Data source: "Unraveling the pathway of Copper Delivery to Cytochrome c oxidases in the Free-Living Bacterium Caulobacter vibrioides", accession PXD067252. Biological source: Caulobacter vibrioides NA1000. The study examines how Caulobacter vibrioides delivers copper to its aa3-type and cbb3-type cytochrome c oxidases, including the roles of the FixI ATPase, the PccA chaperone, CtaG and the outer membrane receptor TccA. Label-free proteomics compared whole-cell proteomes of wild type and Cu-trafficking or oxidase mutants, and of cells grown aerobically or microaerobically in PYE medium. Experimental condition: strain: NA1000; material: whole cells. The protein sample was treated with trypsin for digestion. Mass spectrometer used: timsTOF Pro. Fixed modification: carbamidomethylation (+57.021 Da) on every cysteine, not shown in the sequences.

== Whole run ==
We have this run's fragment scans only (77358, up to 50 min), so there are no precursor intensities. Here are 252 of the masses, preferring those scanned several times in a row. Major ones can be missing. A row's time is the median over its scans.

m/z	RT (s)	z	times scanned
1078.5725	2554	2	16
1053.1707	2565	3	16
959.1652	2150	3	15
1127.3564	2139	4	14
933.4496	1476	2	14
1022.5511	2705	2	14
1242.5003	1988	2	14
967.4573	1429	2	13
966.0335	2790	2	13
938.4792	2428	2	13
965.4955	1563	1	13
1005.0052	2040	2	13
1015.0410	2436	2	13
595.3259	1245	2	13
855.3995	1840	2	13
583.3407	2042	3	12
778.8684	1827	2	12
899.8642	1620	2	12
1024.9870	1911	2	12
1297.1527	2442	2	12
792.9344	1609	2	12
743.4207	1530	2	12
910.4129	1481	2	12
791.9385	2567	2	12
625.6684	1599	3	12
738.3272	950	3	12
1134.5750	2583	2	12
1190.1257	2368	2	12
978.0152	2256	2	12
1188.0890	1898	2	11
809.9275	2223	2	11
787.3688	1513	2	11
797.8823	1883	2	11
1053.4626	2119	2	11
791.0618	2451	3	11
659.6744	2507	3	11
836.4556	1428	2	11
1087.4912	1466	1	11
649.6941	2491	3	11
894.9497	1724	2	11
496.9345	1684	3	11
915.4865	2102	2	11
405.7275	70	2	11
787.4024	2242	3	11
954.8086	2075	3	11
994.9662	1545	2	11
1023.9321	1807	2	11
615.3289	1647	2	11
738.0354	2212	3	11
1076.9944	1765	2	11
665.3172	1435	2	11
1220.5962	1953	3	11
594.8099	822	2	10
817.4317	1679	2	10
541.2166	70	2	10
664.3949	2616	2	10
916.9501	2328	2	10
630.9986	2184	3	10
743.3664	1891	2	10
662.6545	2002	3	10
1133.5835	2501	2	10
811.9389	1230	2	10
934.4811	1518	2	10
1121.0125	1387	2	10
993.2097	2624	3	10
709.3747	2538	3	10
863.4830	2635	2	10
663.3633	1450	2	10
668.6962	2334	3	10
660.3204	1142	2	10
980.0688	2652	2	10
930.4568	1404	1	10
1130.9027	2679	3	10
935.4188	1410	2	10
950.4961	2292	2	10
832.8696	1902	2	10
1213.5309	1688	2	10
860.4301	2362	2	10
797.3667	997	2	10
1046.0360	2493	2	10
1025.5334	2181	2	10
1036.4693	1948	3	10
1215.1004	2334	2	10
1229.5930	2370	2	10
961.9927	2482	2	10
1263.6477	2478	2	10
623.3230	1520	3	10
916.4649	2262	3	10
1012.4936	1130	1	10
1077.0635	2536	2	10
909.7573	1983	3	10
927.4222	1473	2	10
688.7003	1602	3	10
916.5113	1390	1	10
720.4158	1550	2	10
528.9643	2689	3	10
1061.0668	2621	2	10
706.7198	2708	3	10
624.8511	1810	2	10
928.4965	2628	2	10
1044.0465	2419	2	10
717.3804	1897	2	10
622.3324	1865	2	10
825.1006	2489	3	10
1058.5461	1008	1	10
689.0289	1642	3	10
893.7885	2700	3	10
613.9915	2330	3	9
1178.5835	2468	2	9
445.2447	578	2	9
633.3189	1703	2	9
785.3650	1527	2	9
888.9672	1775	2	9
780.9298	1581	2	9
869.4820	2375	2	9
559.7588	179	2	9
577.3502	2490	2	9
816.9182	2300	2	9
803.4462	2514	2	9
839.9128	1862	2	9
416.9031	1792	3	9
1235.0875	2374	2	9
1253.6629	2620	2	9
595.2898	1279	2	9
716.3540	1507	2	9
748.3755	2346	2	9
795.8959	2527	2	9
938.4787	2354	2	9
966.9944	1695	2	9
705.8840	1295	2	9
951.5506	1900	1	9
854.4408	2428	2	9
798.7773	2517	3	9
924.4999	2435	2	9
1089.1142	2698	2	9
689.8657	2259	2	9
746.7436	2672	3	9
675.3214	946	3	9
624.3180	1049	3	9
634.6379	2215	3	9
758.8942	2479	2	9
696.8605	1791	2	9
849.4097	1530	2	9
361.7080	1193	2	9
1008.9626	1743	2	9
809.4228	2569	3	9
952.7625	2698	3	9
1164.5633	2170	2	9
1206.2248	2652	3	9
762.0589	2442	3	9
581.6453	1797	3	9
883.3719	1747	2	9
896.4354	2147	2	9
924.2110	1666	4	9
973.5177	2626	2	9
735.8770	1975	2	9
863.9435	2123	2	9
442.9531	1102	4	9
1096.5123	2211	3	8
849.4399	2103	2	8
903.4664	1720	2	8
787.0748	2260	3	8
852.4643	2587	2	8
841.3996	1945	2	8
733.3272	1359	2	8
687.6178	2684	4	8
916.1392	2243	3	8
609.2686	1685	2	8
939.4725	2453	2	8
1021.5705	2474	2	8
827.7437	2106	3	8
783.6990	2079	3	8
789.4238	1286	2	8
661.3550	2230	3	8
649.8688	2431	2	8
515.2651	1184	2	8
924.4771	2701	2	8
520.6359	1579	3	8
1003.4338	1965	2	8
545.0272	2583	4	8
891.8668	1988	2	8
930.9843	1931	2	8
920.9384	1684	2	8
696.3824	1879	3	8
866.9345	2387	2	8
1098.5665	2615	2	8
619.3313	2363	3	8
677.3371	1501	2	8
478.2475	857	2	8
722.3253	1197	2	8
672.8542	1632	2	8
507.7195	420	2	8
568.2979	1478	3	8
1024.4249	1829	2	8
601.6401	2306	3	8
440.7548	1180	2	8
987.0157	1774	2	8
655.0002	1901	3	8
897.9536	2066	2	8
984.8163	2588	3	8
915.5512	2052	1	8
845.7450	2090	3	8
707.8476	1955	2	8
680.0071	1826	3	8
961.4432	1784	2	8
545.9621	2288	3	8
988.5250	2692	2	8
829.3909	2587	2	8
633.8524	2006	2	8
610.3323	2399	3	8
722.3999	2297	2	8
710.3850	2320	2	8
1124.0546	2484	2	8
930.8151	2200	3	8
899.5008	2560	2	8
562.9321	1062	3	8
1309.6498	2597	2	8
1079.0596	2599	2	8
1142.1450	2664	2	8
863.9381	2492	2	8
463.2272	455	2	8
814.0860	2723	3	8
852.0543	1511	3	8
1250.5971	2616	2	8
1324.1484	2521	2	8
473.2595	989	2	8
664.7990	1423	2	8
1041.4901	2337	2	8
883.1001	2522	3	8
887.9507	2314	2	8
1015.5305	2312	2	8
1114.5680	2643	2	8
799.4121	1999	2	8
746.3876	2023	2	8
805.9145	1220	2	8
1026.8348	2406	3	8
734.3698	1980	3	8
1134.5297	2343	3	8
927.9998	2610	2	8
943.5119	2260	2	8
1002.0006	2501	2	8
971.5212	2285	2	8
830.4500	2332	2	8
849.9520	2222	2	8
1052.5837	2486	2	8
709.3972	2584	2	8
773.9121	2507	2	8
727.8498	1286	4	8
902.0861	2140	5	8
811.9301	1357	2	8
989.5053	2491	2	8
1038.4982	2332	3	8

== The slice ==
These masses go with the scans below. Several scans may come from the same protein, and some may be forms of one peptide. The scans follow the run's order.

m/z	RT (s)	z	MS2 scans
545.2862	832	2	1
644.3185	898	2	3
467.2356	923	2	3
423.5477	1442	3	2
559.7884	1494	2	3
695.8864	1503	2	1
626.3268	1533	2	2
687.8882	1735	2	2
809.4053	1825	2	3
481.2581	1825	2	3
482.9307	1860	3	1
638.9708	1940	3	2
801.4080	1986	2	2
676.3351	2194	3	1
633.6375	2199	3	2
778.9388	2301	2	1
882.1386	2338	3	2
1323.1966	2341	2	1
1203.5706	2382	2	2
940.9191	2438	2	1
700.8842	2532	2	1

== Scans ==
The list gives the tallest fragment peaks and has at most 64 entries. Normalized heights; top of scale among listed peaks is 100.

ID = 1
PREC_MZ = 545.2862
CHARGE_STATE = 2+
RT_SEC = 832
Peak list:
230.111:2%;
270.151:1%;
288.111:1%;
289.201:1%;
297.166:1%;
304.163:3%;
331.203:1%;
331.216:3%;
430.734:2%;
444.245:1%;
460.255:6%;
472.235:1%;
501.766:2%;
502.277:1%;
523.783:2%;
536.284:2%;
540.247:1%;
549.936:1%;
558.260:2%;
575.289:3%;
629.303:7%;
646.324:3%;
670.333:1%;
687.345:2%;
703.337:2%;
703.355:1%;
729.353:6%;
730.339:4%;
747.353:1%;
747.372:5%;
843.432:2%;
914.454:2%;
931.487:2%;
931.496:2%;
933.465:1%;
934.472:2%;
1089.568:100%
Peptide candidates:
* SAALTADERR | high
Interpreted peaks: 1089.568 = precursor | 629.303 = y5-NH3 | 729.353 = y6-H2O | 460.255 = y3 | 747.372 = y6 | 730.339 = y6-NH3 | 646.324 = y5 | 331.216 = y2 | 575.289 = y4 | 230.111 = b3 | 843.432 = y7-NH3 | 914.454 = y8-NH3 | 536.284 = precursor-H2O²⁺ | 558.260 = y4-NH3 | 430.734 = y7²⁺ | 931.496 = y8 | 501.766 = y9²⁺ | 444.245 = b5

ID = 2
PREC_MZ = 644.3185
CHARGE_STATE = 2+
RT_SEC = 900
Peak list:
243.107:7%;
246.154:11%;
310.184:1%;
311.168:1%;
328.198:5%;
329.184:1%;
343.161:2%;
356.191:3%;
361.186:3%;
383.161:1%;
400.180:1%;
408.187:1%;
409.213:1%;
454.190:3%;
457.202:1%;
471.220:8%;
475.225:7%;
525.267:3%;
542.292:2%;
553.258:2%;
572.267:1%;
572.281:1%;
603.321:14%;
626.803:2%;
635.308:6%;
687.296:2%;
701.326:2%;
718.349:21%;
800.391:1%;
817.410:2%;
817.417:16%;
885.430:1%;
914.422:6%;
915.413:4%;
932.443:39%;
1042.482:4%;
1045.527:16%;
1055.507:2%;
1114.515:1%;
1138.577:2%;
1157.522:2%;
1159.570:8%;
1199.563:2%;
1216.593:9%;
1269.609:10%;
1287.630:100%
Peptide candidates:
* AGNIDVDKNDAR | high
Interpreted peaks: 1287.630 = precursor | 932.443 = y8 | 718.349 = y6 | 1045.527 = y9 | 817.417 = y7 | 603.321 = y5 | 246.154 = y2 | 1216.593 = y11 | 1159.570 = y10 | 471.220 = b5 | 243.107 = b3 | 475.225 = y4 | 635.308 = precursor-H2O²⁺ | 328.198 = a4 | 1042.482 = b10 | 915.413 = y8-NH3 | 454.190 = b5-NH3 | 361.186 = y3 | 356.191 = b4 | 553.258 = b6-NH3 | 343.161 = NID internal | 1199.563 = y11-NH3 | 701.326 = y6-NH3 | 409.213 = y7²⁺ | 400.180 = GNID internal | 800.391 = y7-NH3

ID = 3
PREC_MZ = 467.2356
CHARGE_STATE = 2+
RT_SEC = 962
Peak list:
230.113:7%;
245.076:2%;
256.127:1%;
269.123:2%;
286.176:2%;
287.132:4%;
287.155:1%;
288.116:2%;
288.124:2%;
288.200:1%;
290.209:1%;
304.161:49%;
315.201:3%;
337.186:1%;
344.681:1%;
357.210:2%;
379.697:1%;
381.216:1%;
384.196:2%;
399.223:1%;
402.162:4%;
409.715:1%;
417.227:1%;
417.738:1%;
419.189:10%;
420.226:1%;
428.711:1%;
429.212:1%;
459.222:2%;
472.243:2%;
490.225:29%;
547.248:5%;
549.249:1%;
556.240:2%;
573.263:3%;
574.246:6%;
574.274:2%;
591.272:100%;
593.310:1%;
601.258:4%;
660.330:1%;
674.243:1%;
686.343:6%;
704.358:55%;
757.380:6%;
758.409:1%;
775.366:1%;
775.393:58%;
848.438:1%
Relative to scan 1, this peptide measures about 156.10 Da lighter. The peaks in common include that scan's b3. Shifted by that mass: scan 1's y3 to 304.161 (y2 here), y4 to 419.189 (y3 here), y5 to 490.225 (y4 here), y6 to 591.272 (y5 here), y8 to 775.393 (y7 here).
Peptide candidates:
* SAALTADER | high
Interpreted peaks: 591.272 = y5 | 775.393 = y7 | 704.358 = y6 | 304.161 = y2 | 490.225 = y4 | 419.189 = y3 | 230.113 = b3 | 686.343 = y6-H2O | 757.380 = y7-H2O | 574.246 = y5-NH3 | 287.132 = y2-NH3 | 402.162 = y3-NH3 | 573.263 = y5-H2O | 286.176 = ALT internal | 288.116 = TAD internal | 357.210 = AALT internal | 245.076 = DE internal

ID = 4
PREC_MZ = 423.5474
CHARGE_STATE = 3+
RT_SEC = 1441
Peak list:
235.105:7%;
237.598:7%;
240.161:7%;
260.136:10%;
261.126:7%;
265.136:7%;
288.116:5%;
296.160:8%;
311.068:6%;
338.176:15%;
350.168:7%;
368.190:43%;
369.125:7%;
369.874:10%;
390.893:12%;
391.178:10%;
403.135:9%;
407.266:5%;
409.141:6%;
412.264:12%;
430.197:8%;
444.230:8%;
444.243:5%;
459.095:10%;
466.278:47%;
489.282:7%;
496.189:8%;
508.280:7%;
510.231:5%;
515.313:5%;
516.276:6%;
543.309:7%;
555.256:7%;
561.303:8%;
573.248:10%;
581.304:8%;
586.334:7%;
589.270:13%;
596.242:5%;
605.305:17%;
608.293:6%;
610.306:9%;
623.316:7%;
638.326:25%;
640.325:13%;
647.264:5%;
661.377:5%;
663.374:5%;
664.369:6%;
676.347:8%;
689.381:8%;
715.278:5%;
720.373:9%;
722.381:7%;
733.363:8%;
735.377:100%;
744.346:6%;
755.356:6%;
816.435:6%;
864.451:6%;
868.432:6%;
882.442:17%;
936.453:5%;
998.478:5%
Peptide candidates:
* VTADFPGDYRK | high
Interpreted peaks: 735.377 = y6 | 466.278 = y3 | 368.190 = y6²⁺ | 638.326 = y5 | 882.442 = y7 | 589.270 = PGDYR internal | 581.304 = y4 | 288.116 = TAD internal

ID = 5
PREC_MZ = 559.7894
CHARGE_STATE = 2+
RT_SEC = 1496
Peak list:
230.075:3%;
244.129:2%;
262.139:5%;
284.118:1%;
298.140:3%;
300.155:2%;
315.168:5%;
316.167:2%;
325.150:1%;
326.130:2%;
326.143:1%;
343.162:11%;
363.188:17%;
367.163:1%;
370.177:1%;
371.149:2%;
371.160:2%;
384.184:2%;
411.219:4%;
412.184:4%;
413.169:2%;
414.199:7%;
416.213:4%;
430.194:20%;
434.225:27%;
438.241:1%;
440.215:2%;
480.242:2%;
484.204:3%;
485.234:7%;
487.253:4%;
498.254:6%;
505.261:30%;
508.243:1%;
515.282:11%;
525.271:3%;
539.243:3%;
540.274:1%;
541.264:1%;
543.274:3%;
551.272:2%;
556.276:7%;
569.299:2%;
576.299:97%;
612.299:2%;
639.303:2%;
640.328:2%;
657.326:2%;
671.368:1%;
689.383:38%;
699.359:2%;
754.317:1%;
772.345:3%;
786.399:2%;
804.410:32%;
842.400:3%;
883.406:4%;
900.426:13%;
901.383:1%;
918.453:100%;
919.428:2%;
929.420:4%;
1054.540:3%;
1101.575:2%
Peptide candidates:
* SINDIAAATDK | high
Interpreted peaks: 918.453 = y9 | 576.299 = y6 | 689.383 = y7 | 804.410 = y8 | 505.261 = y5 | 434.225 = y4 | 430.194 = b4 | 363.188 = y3 | 343.162 = IND internal | 515.282 = a5 | 414.199 = NDIA internal | 262.139 = y2 | 315.168 = b3 | 412.184 = b4-H2O | 416.213 = y4-H2O | 487.253 = y5-H2O | 543.274 = b5 | 230.075 = ND internal | 525.271 = b5-H2O | 298.140 = b3-NH3 | 786.399 = y8-H2O | 300.155 = DIA internal | 413.169 = b4-NH3 | 551.272 = precursor-NH3²⁺ | 244.129 = y2-H2O | 671.368 = y7-H2O

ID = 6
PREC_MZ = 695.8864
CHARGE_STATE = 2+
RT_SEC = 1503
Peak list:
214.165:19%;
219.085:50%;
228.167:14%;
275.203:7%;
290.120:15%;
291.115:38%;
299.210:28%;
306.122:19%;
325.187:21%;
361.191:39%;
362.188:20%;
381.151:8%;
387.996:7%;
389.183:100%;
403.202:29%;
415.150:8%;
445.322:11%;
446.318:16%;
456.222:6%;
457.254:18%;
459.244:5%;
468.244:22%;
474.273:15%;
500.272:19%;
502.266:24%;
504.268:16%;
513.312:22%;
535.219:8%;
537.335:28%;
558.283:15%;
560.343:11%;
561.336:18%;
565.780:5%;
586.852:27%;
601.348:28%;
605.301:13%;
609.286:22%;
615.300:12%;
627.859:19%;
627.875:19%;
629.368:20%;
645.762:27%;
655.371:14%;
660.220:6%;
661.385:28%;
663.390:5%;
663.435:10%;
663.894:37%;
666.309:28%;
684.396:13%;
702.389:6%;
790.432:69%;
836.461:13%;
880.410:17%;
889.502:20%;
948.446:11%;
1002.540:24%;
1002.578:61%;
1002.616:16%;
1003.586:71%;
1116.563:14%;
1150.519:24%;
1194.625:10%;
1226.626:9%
Peptide candidates:
* M(ox)AAVLVETDAVKK | high
Interpreted peaks: 389.183 = b4 | 1003.586 = y9 M+1 | 790.432 = y7 | 1002.578 = y9 | 361.191 = a4 | 661.385 = y6 | 299.210 = AVK internal | 601.348 = b6 | 586.852 = y11²⁺ | 502.266 = b5 | 325.187 = b4-CH4SO | 889.502 = y8 | 290.120 = b3 | 474.273 = a5 | 1116.563 = b11 | 560.343 = y5 | 445.322 = y4 | 1226.626 = b12-H2O | 275.203 = y2

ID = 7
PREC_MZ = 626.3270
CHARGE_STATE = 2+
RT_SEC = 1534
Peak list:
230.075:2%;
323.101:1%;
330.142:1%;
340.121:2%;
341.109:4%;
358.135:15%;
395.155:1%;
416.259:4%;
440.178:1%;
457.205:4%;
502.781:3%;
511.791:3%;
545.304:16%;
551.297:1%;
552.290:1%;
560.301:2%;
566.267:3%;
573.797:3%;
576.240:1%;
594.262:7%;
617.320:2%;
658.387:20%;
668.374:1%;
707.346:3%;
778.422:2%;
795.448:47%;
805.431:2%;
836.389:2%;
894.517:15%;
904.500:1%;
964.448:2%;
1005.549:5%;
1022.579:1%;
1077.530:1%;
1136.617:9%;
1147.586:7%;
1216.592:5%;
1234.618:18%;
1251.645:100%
Peptide candidates:
* DNQVHLEQLR | high
Interpreted peaks: 1251.645 = precursor | 795.448 = y6 | 658.387 = y5 | 545.304 = y4 | 894.517 = y7 | 358.135 = b3 | 1136.617 = y9 | 594.262 = b5 | 1005.549 = y8-NH3 | 416.259 = y3 | 457.205 = b4 | 341.109 = b3-NH3 | 502.781 = y8-H2O²⁺ | 511.791 = y8²⁺ | 707.346 = b6 | 566.267 = a5 | 836.389 = b7 | 778.422 = y6-NH3 | 560.301 = y9-NH3²⁺ | 230.075 = b2 | 964.448 = b8 | 617.320 = precursor-H2O²⁺ | 340.121 = b3-H2O | 440.178 = b4-NH3 | 1022.579 = y8 | 1077.530 = b9 | 330.142 = a3

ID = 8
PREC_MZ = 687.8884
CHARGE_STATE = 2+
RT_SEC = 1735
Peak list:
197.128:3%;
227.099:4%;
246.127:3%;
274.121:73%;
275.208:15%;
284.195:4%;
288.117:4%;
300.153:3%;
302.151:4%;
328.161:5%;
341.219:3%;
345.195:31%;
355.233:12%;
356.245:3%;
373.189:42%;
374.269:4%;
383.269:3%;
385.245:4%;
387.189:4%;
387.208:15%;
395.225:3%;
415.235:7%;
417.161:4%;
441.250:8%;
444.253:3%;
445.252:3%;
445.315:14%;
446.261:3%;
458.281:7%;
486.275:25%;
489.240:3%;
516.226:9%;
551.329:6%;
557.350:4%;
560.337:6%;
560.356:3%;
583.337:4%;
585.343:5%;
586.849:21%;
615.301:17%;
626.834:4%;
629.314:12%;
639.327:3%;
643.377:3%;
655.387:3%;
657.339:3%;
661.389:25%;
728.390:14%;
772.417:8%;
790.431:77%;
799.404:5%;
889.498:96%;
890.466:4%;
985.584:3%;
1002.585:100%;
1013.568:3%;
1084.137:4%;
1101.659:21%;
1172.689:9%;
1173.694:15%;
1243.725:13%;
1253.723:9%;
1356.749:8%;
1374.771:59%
Against scan 6, the neutral mass is about 16.00 Da lighter. Shared peaks include scan 6's y2, y4, y5, y6, y7, y8, y9 and y11²⁺. Moved by the same mass: that scan's b3 to 274.121, b4 to 373.189, b5 to 486.275, b6 to 585.343.
Peptide candidates:
* MAAVLVETDAVKK | high
Interpreted peaks: 1002.585 = y9 | 889.498 = y8 | 790.431 = y7 | 274.121 = b3 | 1374.771 = precursor | 373.189 = b4 | 345.195 = a4 | 661.389 = y6 | 486.275 = b5 | 1101.659 = y10 | 586.849 = y11²⁺ | 275.208 = y2 | 387.208 = y7-NH3²⁺ | 445.315 = y4 | 1243.725 = y12 | 355.233 = AAVL internal | 1172.689 = y11 | 772.417 = y7-H2O | 458.281 = a5 | 551.329 = y10²⁺ | 560.337 = y5 | 585.343 = b6 | 417.161 = ETDA internal | 557.350 = a6 | 387.189 = TDAV internal | 288.117 = TDA internal | 284.195 = AVL internal | 246.127 = a3 | 445.252 = y8²⁺ | 643.377 = y6-H2O

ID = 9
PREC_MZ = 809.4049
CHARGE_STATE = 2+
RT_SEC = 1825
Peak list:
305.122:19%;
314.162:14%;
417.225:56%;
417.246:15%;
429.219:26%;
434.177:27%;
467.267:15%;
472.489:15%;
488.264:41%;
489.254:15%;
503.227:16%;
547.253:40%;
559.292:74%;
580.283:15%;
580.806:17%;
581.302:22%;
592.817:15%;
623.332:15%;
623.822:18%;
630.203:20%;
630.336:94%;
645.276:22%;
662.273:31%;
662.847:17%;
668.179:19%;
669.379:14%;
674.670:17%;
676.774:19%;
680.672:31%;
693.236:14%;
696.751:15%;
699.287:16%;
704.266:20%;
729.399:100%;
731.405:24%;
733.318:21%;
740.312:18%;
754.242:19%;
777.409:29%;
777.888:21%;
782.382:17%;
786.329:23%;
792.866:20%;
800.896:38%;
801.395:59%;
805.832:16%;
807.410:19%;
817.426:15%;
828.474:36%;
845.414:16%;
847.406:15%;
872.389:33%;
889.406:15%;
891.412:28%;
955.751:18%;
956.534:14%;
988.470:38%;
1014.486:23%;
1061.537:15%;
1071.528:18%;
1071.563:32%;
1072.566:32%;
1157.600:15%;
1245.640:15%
Peptide candidates:
* M(ox)TGQLDQVVAAANQR | high
Interpreted peaks: 729.399 = y7 | 630.336 = y6 | 559.292 = y5 | 801.395 = precursor-NH3²⁺ M+1 | 417.225 = y3 | 488.264 = y4 | 547.253 = b5 | 800.896 = precursor-NH3²⁺ | 988.470 = b9 | 828.474 = y8 | 872.389 = b8-NH3 | 1071.563 = y10 | 1072.566 = y10 M+1 | 662.273 = b6 | 777.409 = precursor-CH4SO²⁺ | 434.177 = b4 | 889.406 = b8 | 592.817 = y11²⁺ | 956.534 = y9

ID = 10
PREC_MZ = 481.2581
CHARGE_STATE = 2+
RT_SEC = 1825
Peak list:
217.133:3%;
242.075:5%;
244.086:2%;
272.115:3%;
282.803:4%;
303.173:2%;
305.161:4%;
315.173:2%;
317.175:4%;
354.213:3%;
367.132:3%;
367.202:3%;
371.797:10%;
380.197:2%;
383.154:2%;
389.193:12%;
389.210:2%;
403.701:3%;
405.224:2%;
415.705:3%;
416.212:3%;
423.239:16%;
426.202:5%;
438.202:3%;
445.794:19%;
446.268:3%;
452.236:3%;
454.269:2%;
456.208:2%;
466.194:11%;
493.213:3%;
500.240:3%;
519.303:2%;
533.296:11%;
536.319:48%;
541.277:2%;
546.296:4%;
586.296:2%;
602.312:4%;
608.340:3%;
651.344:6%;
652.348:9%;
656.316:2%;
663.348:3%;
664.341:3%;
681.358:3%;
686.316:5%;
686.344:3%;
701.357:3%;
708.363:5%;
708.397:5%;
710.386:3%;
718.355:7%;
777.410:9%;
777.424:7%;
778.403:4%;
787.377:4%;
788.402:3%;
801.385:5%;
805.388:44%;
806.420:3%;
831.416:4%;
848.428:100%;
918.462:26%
Peptide candidates:
* LAS(-h2o)GDLTFR | fairly high
Interpreted peaks: 848.428 = y8 | 536.319 = y4 | 423.239 = y3 | 389.193 = y7²⁺ | 651.344 = y5 | 242.075 = S(-h2o)GD internal | 426.202 = b5 | 708.363 = y6 | 831.416 = y8-NH3 | 317.175 = y5-H2O²⁺ | 305.161 = y2-NH3 | 415.705 = y8-H2O²⁺ | 380.197 = y7-H2O²⁺ | 405.224 = y3-H2O

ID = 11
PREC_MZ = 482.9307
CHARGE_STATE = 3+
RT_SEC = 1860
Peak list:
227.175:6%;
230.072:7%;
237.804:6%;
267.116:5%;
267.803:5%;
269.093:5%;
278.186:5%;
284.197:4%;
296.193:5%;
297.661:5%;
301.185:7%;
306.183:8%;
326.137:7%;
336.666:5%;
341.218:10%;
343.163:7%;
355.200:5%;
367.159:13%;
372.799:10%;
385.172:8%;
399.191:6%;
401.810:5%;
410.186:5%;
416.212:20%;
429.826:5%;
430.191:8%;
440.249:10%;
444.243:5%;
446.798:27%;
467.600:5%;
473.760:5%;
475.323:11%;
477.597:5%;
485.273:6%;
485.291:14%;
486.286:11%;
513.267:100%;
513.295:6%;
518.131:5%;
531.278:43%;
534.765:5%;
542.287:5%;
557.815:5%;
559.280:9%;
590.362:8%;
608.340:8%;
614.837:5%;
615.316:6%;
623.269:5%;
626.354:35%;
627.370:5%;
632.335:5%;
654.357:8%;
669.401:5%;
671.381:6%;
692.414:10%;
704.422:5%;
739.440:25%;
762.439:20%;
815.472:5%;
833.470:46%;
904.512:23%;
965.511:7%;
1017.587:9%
Compared with scan 5, the neutral mass is about 328.21 Da heavier. Shared peaks include scan 5's b4. Moved by the same mass: that scan's y4 to 762.439 (y7 here), y5 to 833.470 (y8 here), y6 to 904.512 (y9 here), y7 to 1017.587 (y10 here).
Peptide candidates:
* SINDIAAATDKLSK | fairly high
Interpreted peaks: 833.470 = y8 | 904.512 = y9 | 762.439 = y7 | 416.212 = ATDK internal | 475.323 = y4 | 1017.587 = y10 | 590.362 = y5 | 430.191 = b4 | 343.163 = IND internal | 671.381 = y13-H2O²⁺ | 615.316 = y12-NH3²⁺ | 815.472 = y8-H2O | 444.243 = y9-NH3²⁺ | 557.815 = y11-H2O²⁺ | 614.837 = y12-H2O²⁺

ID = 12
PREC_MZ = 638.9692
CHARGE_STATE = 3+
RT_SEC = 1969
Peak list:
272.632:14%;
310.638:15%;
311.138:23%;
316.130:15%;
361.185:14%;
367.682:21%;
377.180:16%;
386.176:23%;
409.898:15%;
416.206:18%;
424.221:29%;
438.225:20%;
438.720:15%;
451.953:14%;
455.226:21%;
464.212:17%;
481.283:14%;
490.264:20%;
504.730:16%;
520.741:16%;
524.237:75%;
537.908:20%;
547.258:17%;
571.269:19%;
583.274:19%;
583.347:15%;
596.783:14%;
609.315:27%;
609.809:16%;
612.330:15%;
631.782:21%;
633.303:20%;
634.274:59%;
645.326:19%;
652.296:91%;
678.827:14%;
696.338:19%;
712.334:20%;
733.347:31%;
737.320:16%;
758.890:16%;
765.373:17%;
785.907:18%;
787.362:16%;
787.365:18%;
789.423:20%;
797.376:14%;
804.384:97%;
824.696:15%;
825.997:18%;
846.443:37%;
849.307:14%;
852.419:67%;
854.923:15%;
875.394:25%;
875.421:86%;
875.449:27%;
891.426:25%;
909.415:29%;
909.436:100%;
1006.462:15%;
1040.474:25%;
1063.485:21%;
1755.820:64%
Peptide candidates:
* LKDDFNAAMGSLQETM(ox)K | high
Interpreted peaks: 909.436 = y8 | 804.384 = b7 | 652.296 = y5 | 875.421 = b8 | 524.237 = y4 | 852.419 = y7 | 733.347 = b6 | 891.426 = y8-H2O | 1040.474 = y9 | 455.226 = y8²⁺ | 1063.485 = b10 | 438.225 = b8²⁺ | 633.303 = precursor-NH3³⁺ | 696.338 = b13²⁺ | 583.274 = y11-NH3²⁺ | 547.258 = y10-H2O²⁺ | 765.373 = y6 | 520.741 = y9²⁺ | 787.362 = b7-NH3 | 377.180 = y3-H2O | 1006.462 = b9

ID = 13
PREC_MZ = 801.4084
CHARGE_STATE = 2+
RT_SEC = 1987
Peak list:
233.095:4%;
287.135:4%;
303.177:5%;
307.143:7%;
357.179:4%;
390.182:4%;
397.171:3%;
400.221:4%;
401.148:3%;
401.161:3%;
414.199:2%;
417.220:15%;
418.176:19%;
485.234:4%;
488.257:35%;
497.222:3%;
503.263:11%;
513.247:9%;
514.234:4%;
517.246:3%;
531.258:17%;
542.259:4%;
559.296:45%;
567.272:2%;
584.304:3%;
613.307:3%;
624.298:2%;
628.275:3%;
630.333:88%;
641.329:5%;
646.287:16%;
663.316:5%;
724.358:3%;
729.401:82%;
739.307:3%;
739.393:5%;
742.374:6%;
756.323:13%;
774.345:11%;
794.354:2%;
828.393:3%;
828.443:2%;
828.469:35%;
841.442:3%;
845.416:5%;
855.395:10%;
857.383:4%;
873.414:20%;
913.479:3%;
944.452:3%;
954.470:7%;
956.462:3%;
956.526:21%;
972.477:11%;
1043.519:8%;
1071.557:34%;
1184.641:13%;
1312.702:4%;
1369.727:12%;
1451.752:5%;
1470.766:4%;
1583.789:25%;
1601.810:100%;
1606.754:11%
Relative to scan 9, the neutral mass is about 15.99 Da lighter. Recurring here: that scan's y3, y4, y5, y6, y7, y8, y9 and y10. Shifted by that mass: that scan's b4 to 418.176, b5 to 531.258, b6 to 646.287, b8 to 873.414, b9 to 972.477.
Peptide candidates:
* MTGQLDQVVAAANQR | high
Interpreted peaks: 1601.810 = precursor | 630.333 = y6 | 729.401 = y7 | 559.296 = y5 | 488.257 = y4 | 828.469 = y8 | 1071.557 = y10 | 956.526 = y9 | 873.414 = b8 | 418.176 = b4 | 531.258 = b5 | 646.287 = b6 | 417.220 = y3 | 1184.641 = y11 | 1369.727 = y13 | 774.345 = b7 | 503.263 = a5 | 972.477 = b9 | 513.247 = b5-H2O | 1043.519 = b10 | 954.470 = b9-H2O | 303.177 = y2 | 845.416 = a8 | 1470.766 = y14 | 233.095 = b2 | 400.221 = TGQL internal | 357.179 = QLD internal | 287.135 = TGQ internal | 1312.702 = y12 | 390.182 = a4 | 485.234 = QLDQ internal | 514.234 = b5-NH3 | 613.307 = y6-NH3 | 628.275 = b6-H2O | 584.304 = y11-NH3²⁺ | 401.148 = b4-NH3 | 414.199 = GQLD internal

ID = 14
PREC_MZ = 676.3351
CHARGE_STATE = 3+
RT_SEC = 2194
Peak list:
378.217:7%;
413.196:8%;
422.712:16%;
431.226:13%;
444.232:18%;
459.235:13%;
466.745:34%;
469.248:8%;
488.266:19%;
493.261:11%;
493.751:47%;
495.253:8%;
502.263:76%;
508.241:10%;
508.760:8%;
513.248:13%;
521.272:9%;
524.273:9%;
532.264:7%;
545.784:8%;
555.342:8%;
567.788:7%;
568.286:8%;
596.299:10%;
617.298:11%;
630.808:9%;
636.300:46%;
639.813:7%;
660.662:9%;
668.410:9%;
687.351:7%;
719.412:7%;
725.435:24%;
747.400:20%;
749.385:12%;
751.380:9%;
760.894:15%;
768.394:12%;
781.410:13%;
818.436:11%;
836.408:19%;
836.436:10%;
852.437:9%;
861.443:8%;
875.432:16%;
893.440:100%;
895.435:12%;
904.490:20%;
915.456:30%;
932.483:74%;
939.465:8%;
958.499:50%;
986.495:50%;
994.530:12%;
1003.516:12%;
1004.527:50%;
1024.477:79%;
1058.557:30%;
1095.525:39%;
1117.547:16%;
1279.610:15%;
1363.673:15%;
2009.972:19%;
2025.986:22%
Peptide candidates:
* KLKDDFNAAMGSLQETMK | high
Interpreted peaks: 893.440 = y8 | 1024.477 = y9 | 502.263 = b9²⁺ | 932.483 = b8 | 986.495 = b9-NH3 | 493.751 = b9-NH3²⁺ | 636.300 = y5 | 1095.525 = y10 | 466.745 = b8²⁺ | 915.456 = b8-NH3 | 747.400 = b6 | 904.490 = a8 | 836.408 = y7 | 1117.547 = b10-NH3 | 875.432 = b16²⁺ | 422.712 = b7-NH3²⁺ | 431.226 = b7²⁺ | 1003.516 = b9 | 749.385 = y6 | 493.261 = b9-H2O²⁺ | 508.241 = y4 | 596.299 = b11²⁺ | 630.808 = b12-H2O²⁺ | 751.380 = b14-H2O²⁺ | 568.286 = b10²⁺ M+1 | 861.443 = b7 | 567.788 = b10²⁺ | 719.412 = a6 | 639.813 = b12²⁺ | 687.351 = b13-H2O²⁺

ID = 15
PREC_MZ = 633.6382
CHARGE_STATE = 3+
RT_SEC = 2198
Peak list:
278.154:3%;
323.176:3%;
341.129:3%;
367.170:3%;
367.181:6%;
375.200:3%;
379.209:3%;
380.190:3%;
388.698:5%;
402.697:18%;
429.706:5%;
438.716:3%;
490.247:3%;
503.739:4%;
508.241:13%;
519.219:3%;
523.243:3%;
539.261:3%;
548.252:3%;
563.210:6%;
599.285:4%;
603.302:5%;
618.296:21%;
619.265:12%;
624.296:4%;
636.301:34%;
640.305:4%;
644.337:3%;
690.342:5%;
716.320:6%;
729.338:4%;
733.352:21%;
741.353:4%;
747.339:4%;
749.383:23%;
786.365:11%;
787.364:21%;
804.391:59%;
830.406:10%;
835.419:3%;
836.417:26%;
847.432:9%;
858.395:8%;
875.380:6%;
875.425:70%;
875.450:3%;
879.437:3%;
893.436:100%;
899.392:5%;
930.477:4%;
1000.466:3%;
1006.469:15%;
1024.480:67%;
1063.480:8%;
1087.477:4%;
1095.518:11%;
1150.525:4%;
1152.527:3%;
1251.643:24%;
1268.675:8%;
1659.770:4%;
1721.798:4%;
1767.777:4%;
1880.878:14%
Compared with scan 12, the neutral mass is about 15.99 Da lighter. Recurring here: scan 12's b6, b7, b8, b9 and b10. Moved by the same mass: that scan's y4 to 508.241, y5 to 636.301, y6 to 749.383, y7 to 836.417, y8 to 893.436.
Peptide candidates:
* LKDDFNAAMGSLQETMK | high
Interpreted peaks: 893.436 = y8 | 875.425 = b8 | 1024.480 = y9 | 804.391 = b7 | 636.301 = y5 | 836.417 = y7 | 749.383 = y6 | 733.352 = b6 | 618.296 = y5-H2O | 787.364 = b7-NH3 | 402.697 = b7²⁺ | 1006.469 = b9 | 508.241 = y4 | 619.265 = y5-NH3 | 786.365 = b7-H2O | 1095.518 = y10 | 847.432 = a8 | 858.395 = b8-NH3 | 1063.480 = b10 | 716.320 = b6-NH3 | 367.181 = b6²⁺ | 429.706 = b8-NH3²⁺ | 1767.777 = y16-H2O | 503.739 = b9²⁺ | 1150.525 = b11 | 539.261 = y10-H2O²⁺ | 523.243 = b10-H2O²⁺ | 438.716 = y8-NH3²⁺ | 548.252 = y10²⁺ | 375.200 = y6²⁺ | 278.154 = y2

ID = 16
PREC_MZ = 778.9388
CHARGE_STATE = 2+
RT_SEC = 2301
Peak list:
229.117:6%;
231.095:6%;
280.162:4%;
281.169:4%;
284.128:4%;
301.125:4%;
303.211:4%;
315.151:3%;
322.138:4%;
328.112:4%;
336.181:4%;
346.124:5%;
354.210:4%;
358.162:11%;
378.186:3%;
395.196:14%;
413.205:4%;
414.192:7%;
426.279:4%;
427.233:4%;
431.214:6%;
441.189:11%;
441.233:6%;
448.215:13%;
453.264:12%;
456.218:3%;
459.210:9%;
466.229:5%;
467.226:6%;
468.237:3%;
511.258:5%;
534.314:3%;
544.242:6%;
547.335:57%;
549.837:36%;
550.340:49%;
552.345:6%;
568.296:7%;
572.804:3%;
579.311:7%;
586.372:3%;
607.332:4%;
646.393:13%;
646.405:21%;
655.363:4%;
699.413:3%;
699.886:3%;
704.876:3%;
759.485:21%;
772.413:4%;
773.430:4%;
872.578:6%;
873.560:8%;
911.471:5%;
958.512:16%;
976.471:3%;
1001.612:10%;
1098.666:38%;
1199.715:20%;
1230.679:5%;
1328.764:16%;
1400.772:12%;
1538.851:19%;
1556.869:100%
Peptide candidates:
* LDETPELIVPFKR | high
Interpreted peaks: 1556.869 = precursor | 547.335 = y4 | 550.340 = y9²⁺ M+1 | 1098.666 = y9 | 549.837 = y9²⁺ | 759.485 = y6 | 646.405 = y5 | 1199.715 = y10 | 1328.764 = y11 | 441.189 = b4-H2O | 358.162 = b3 | 1001.612 = y8 | 459.210 = b4 | 872.578 = y7 | 229.117 = b2 | 431.214 = a4 | 441.233 = TPEL internal | 911.471 = b8 | 346.124 = DET internal | 303.211 = y2 | 328.112 = DET-H2O internal

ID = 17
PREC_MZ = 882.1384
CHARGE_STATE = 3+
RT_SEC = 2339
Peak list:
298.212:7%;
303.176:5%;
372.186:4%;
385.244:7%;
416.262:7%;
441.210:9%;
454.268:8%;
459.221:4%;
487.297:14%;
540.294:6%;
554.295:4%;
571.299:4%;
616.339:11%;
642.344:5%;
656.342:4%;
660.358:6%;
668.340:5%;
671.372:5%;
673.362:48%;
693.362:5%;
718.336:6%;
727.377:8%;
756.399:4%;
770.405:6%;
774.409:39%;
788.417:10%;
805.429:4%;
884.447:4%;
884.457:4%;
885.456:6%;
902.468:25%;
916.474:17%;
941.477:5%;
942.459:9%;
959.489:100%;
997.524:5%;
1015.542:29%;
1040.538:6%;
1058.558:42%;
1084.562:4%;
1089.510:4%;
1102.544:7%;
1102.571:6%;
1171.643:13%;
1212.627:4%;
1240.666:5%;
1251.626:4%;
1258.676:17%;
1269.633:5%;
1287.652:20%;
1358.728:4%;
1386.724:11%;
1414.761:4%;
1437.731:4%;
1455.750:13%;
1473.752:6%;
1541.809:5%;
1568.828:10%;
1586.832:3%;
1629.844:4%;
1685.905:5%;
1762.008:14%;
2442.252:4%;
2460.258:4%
Peptide candidates:
* ALISSSTQQVSQGVSLVGQTGEALQR | high
Interpreted peaks: 959.489 = y9 | 673.362 = y6 | 1058.558 = y10 | 774.409 = y7 | 1015.542 = b10 | 902.468 = y8 | 1287.652 = b13 | 1258.676 = y12 | 916.474 = b9 | 487.297 = y4 | 1455.750 = b15-H2O | 1171.643 = y11 | 1386.724 = b14 | 616.339 = y5 | 1568.828 = b16-H2O | 788.417 = b8 | 942.459 = y9-NH3 | 454.268 = b5-H2O | 385.244 = b4 | 416.262 = y3 | 298.212 = b3 | 1102.571 = b11 | 1040.538 = y10-H2O | 770.405 = b8-H2O | 1473.752 = b15 | 660.358 = b7 | 642.344 = b7-H2O | 941.477 = y9-H2O | 1685.905 = b17 | 997.524 = b10-H2O | 303.176 = y2 | 1240.666 = y12-H2O | 1269.633 = b13-H2O | 756.399 = y7-H2O | 2460.258 = y24 | 372.186 = VSQG internal | 1629.844 = y16 | 656.342 = y6-NH3 | 884.457 = y8-H2O | 1084.562 = b11-H2O | 1212.627 = b12-H2O | 1358.728 = a14 | 2442.252 = y24-H2O | 1414.761 = y14 | 1586.832 = b16

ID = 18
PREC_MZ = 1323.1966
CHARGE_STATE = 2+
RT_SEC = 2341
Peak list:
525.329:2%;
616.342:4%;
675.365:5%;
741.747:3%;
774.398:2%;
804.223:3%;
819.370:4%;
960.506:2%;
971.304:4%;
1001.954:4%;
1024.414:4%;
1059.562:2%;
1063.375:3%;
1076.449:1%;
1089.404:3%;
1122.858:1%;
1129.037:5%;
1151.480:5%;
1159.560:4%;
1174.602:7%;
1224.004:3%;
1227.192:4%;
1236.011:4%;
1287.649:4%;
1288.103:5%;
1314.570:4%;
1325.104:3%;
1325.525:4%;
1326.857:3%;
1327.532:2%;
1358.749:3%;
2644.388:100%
Peptide candidates:
* LM(ox)VVGDEAEAAARALLSDTTVEIVR | very low
* ALISSSTQQVSQGVSLVGQ(deam)TGEALQR | very low
Interpreted peaks under the best match: no ion series assigned

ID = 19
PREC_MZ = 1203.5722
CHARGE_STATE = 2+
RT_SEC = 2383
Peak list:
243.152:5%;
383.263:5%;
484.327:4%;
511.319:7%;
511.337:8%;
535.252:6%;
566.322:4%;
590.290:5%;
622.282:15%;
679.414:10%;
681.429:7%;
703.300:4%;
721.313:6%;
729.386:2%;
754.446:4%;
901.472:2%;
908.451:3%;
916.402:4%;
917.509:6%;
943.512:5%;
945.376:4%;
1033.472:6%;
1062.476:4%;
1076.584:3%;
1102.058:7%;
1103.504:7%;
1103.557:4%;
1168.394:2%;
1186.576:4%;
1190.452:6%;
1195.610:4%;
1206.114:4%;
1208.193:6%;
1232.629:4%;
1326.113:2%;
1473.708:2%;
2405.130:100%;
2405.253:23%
Peptide candidates:
* VLQGLSVGGEYGASATYMSEMAGK | fairly high
Interpreted peaks: 622.282 = y6 | 679.414 = b7-H2O | 511.319 = b5 | 535.252 = y5 | 1033.472 = y21²⁺ | 1103.557 = b11 | 754.446 = b8 | 916.402 = y8 | 1473.708 = b16-NH3

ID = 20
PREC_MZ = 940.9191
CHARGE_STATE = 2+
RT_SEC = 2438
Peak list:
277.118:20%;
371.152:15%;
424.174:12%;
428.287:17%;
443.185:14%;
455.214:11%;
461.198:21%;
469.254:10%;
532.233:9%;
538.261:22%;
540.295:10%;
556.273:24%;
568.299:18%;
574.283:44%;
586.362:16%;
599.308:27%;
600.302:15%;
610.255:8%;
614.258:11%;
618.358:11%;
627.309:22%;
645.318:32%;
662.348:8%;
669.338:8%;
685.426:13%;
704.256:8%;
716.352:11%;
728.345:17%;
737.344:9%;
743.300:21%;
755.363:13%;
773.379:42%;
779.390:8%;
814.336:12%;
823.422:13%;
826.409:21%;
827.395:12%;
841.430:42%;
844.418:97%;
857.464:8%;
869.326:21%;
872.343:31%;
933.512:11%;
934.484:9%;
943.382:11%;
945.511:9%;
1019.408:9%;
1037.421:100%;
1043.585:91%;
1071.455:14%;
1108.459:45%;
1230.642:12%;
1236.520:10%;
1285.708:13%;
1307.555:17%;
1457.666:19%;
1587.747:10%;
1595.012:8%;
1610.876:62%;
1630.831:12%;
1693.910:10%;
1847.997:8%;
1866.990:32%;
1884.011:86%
Peptide candidates:
* SSGSAALAQAPASDGWEEF | fairly high
Interpreted peaks: 1037.421 = y9 | 844.418 = b10 | 1108.459 = y10 | 574.283 = b7 | 773.379 = b9 | 645.318 = b8 | 556.273 = b7-H2O | 627.309 = b8-H2O | 826.409 = b10-H2O | 869.326 = y7 | 461.198 = b6 | 277.118 = y2-H2O | 1457.666 = b16 | 1307.555 = y12 | 443.185 = b6-H2O | 755.363 = b9-H2O | 424.174 = y3 | 827.395 = b10-NH3 | 614.258 = PASDGW internal | 1236.520 = y11 | 1019.408 = y9-H2O | 610.255 = y4

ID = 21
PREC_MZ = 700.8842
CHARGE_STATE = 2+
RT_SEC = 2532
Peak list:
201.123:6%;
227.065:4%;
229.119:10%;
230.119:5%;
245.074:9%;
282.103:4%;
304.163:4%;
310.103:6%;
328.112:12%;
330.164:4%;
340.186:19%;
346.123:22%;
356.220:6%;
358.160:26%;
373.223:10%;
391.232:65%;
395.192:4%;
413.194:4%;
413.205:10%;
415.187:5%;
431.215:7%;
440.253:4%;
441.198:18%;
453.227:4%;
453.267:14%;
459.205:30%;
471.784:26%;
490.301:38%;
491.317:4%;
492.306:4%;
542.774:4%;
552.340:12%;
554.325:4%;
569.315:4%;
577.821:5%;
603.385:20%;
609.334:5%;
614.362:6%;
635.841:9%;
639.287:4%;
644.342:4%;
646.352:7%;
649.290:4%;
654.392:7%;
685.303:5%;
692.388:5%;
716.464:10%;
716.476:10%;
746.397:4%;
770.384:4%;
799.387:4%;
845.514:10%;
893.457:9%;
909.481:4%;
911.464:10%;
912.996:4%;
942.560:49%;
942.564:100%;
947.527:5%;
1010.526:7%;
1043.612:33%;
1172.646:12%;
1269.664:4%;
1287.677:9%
Against scan 16, this peptide measures about 156.11 Da lighter. Shared peaks include that scan's b2, b3, b4 and b8. Shifted by that mass: scan 16's y4 to 391.232 (y3 here), y5 to 490.301 (y4 here), y6 to 603.385 (y5 here), y7 to 716.476 (y6 here), y8 to 845.514 (y7 here).
Peptide candidates:
* LDETPELIVPFK | high
Interpreted peaks: 942.564 = y8 | 391.232 = y3 | 490.301 = y4 | 1043.612 = y9 | 459.205 = b4 | 471.784 = y8²⁺ | 358.160 = b3 | 346.123 = DET internal | 603.385 = y5 | 340.186 = PEL internal | 441.198 = b4-H2O | 453.267 = PELI internal | 328.112 = DET-H2O internal | 1172.646 = y10 | 552.340 = PELIV internal | 229.119 = b2 | 845.514 = y7 | 716.476 = y6 | 373.223 = y3-H2O | 911.464 = b8 | 1287.677 = y11 | 893.457 = b8-H2O | 245.074 = DE internal | 431.215 = a4 | 1010.526 = b9 | 201.123 = a2 | 577.821 = y10-H2O²⁺ | 685.303 = b6 | 1269.664 = y11-H2O | 644.342 = y11²⁺ | 227.065 = DE-H2O internal | 330.164 = a3

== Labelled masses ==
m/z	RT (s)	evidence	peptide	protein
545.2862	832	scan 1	SAALTADERR	mcpA
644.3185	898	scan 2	AGNIDVDKNDAR	mcpA
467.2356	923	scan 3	SAALTADER	mcpA
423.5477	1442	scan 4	VTADFPGDYRK	mcpA
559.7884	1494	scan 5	SINDIAAATDK	mcpA
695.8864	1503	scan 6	M(ox)AAVLVETDAVKK	mcpA
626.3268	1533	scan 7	DNQVHLEQLR	mcpA
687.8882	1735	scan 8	MAAVLVETDAVKK	mcpA
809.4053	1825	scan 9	M(ox)TGQLDQVVAAANQR	mcpA
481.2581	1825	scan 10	LAS(-h2o)GDLTFR	mcpA
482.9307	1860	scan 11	SINDIAAATDKLSK	mcpA
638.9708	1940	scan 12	LKDDFNAAMGSLQETM(ox)K	mcpA
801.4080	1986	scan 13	MTGQLDQVVAAANQR	mcpA
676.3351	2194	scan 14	KLKDDFNAAMGSLQETMK	mcpA
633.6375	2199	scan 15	LKDDFNAAMGSLQETMK	mcpA
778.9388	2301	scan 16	LDETPELIVPFKR	rppH
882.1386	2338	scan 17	ALISSSTQQVSQGVSLVGQTGEALQR	mcpA
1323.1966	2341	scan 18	LM(ox)VVGDEAEAAARALLSDTTVEIVR (only a guess)	-
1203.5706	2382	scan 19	VLQGLSVGGEYGASATYMSEMAGK	Alpha-ketoglutarate permease (A0A0H3C6F0)
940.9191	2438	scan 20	SSGSAALAQAPASDGWEEF	mcpA
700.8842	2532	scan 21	LDETPELIVPFK	rppH

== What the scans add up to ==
- Scans 1, 2, 3, 4, 5, 6, 7, 8, 9, 10, 11, 12, 13, 14, 15, 17 and 20: 14 peptides of Chemoreceptor McpA (mcpA, Q00986). These scans cover residues 80-104, 163-177, 221-234, 262-271, 277-286, 313-349, 500-525 and 639-657 of its 657 residues.
- Scans 16 and 21: 2 peptides of RNA pyrophosphohydrolase (rppH, B8H5H3). These scans cover residues 133-145 of its 172 residues.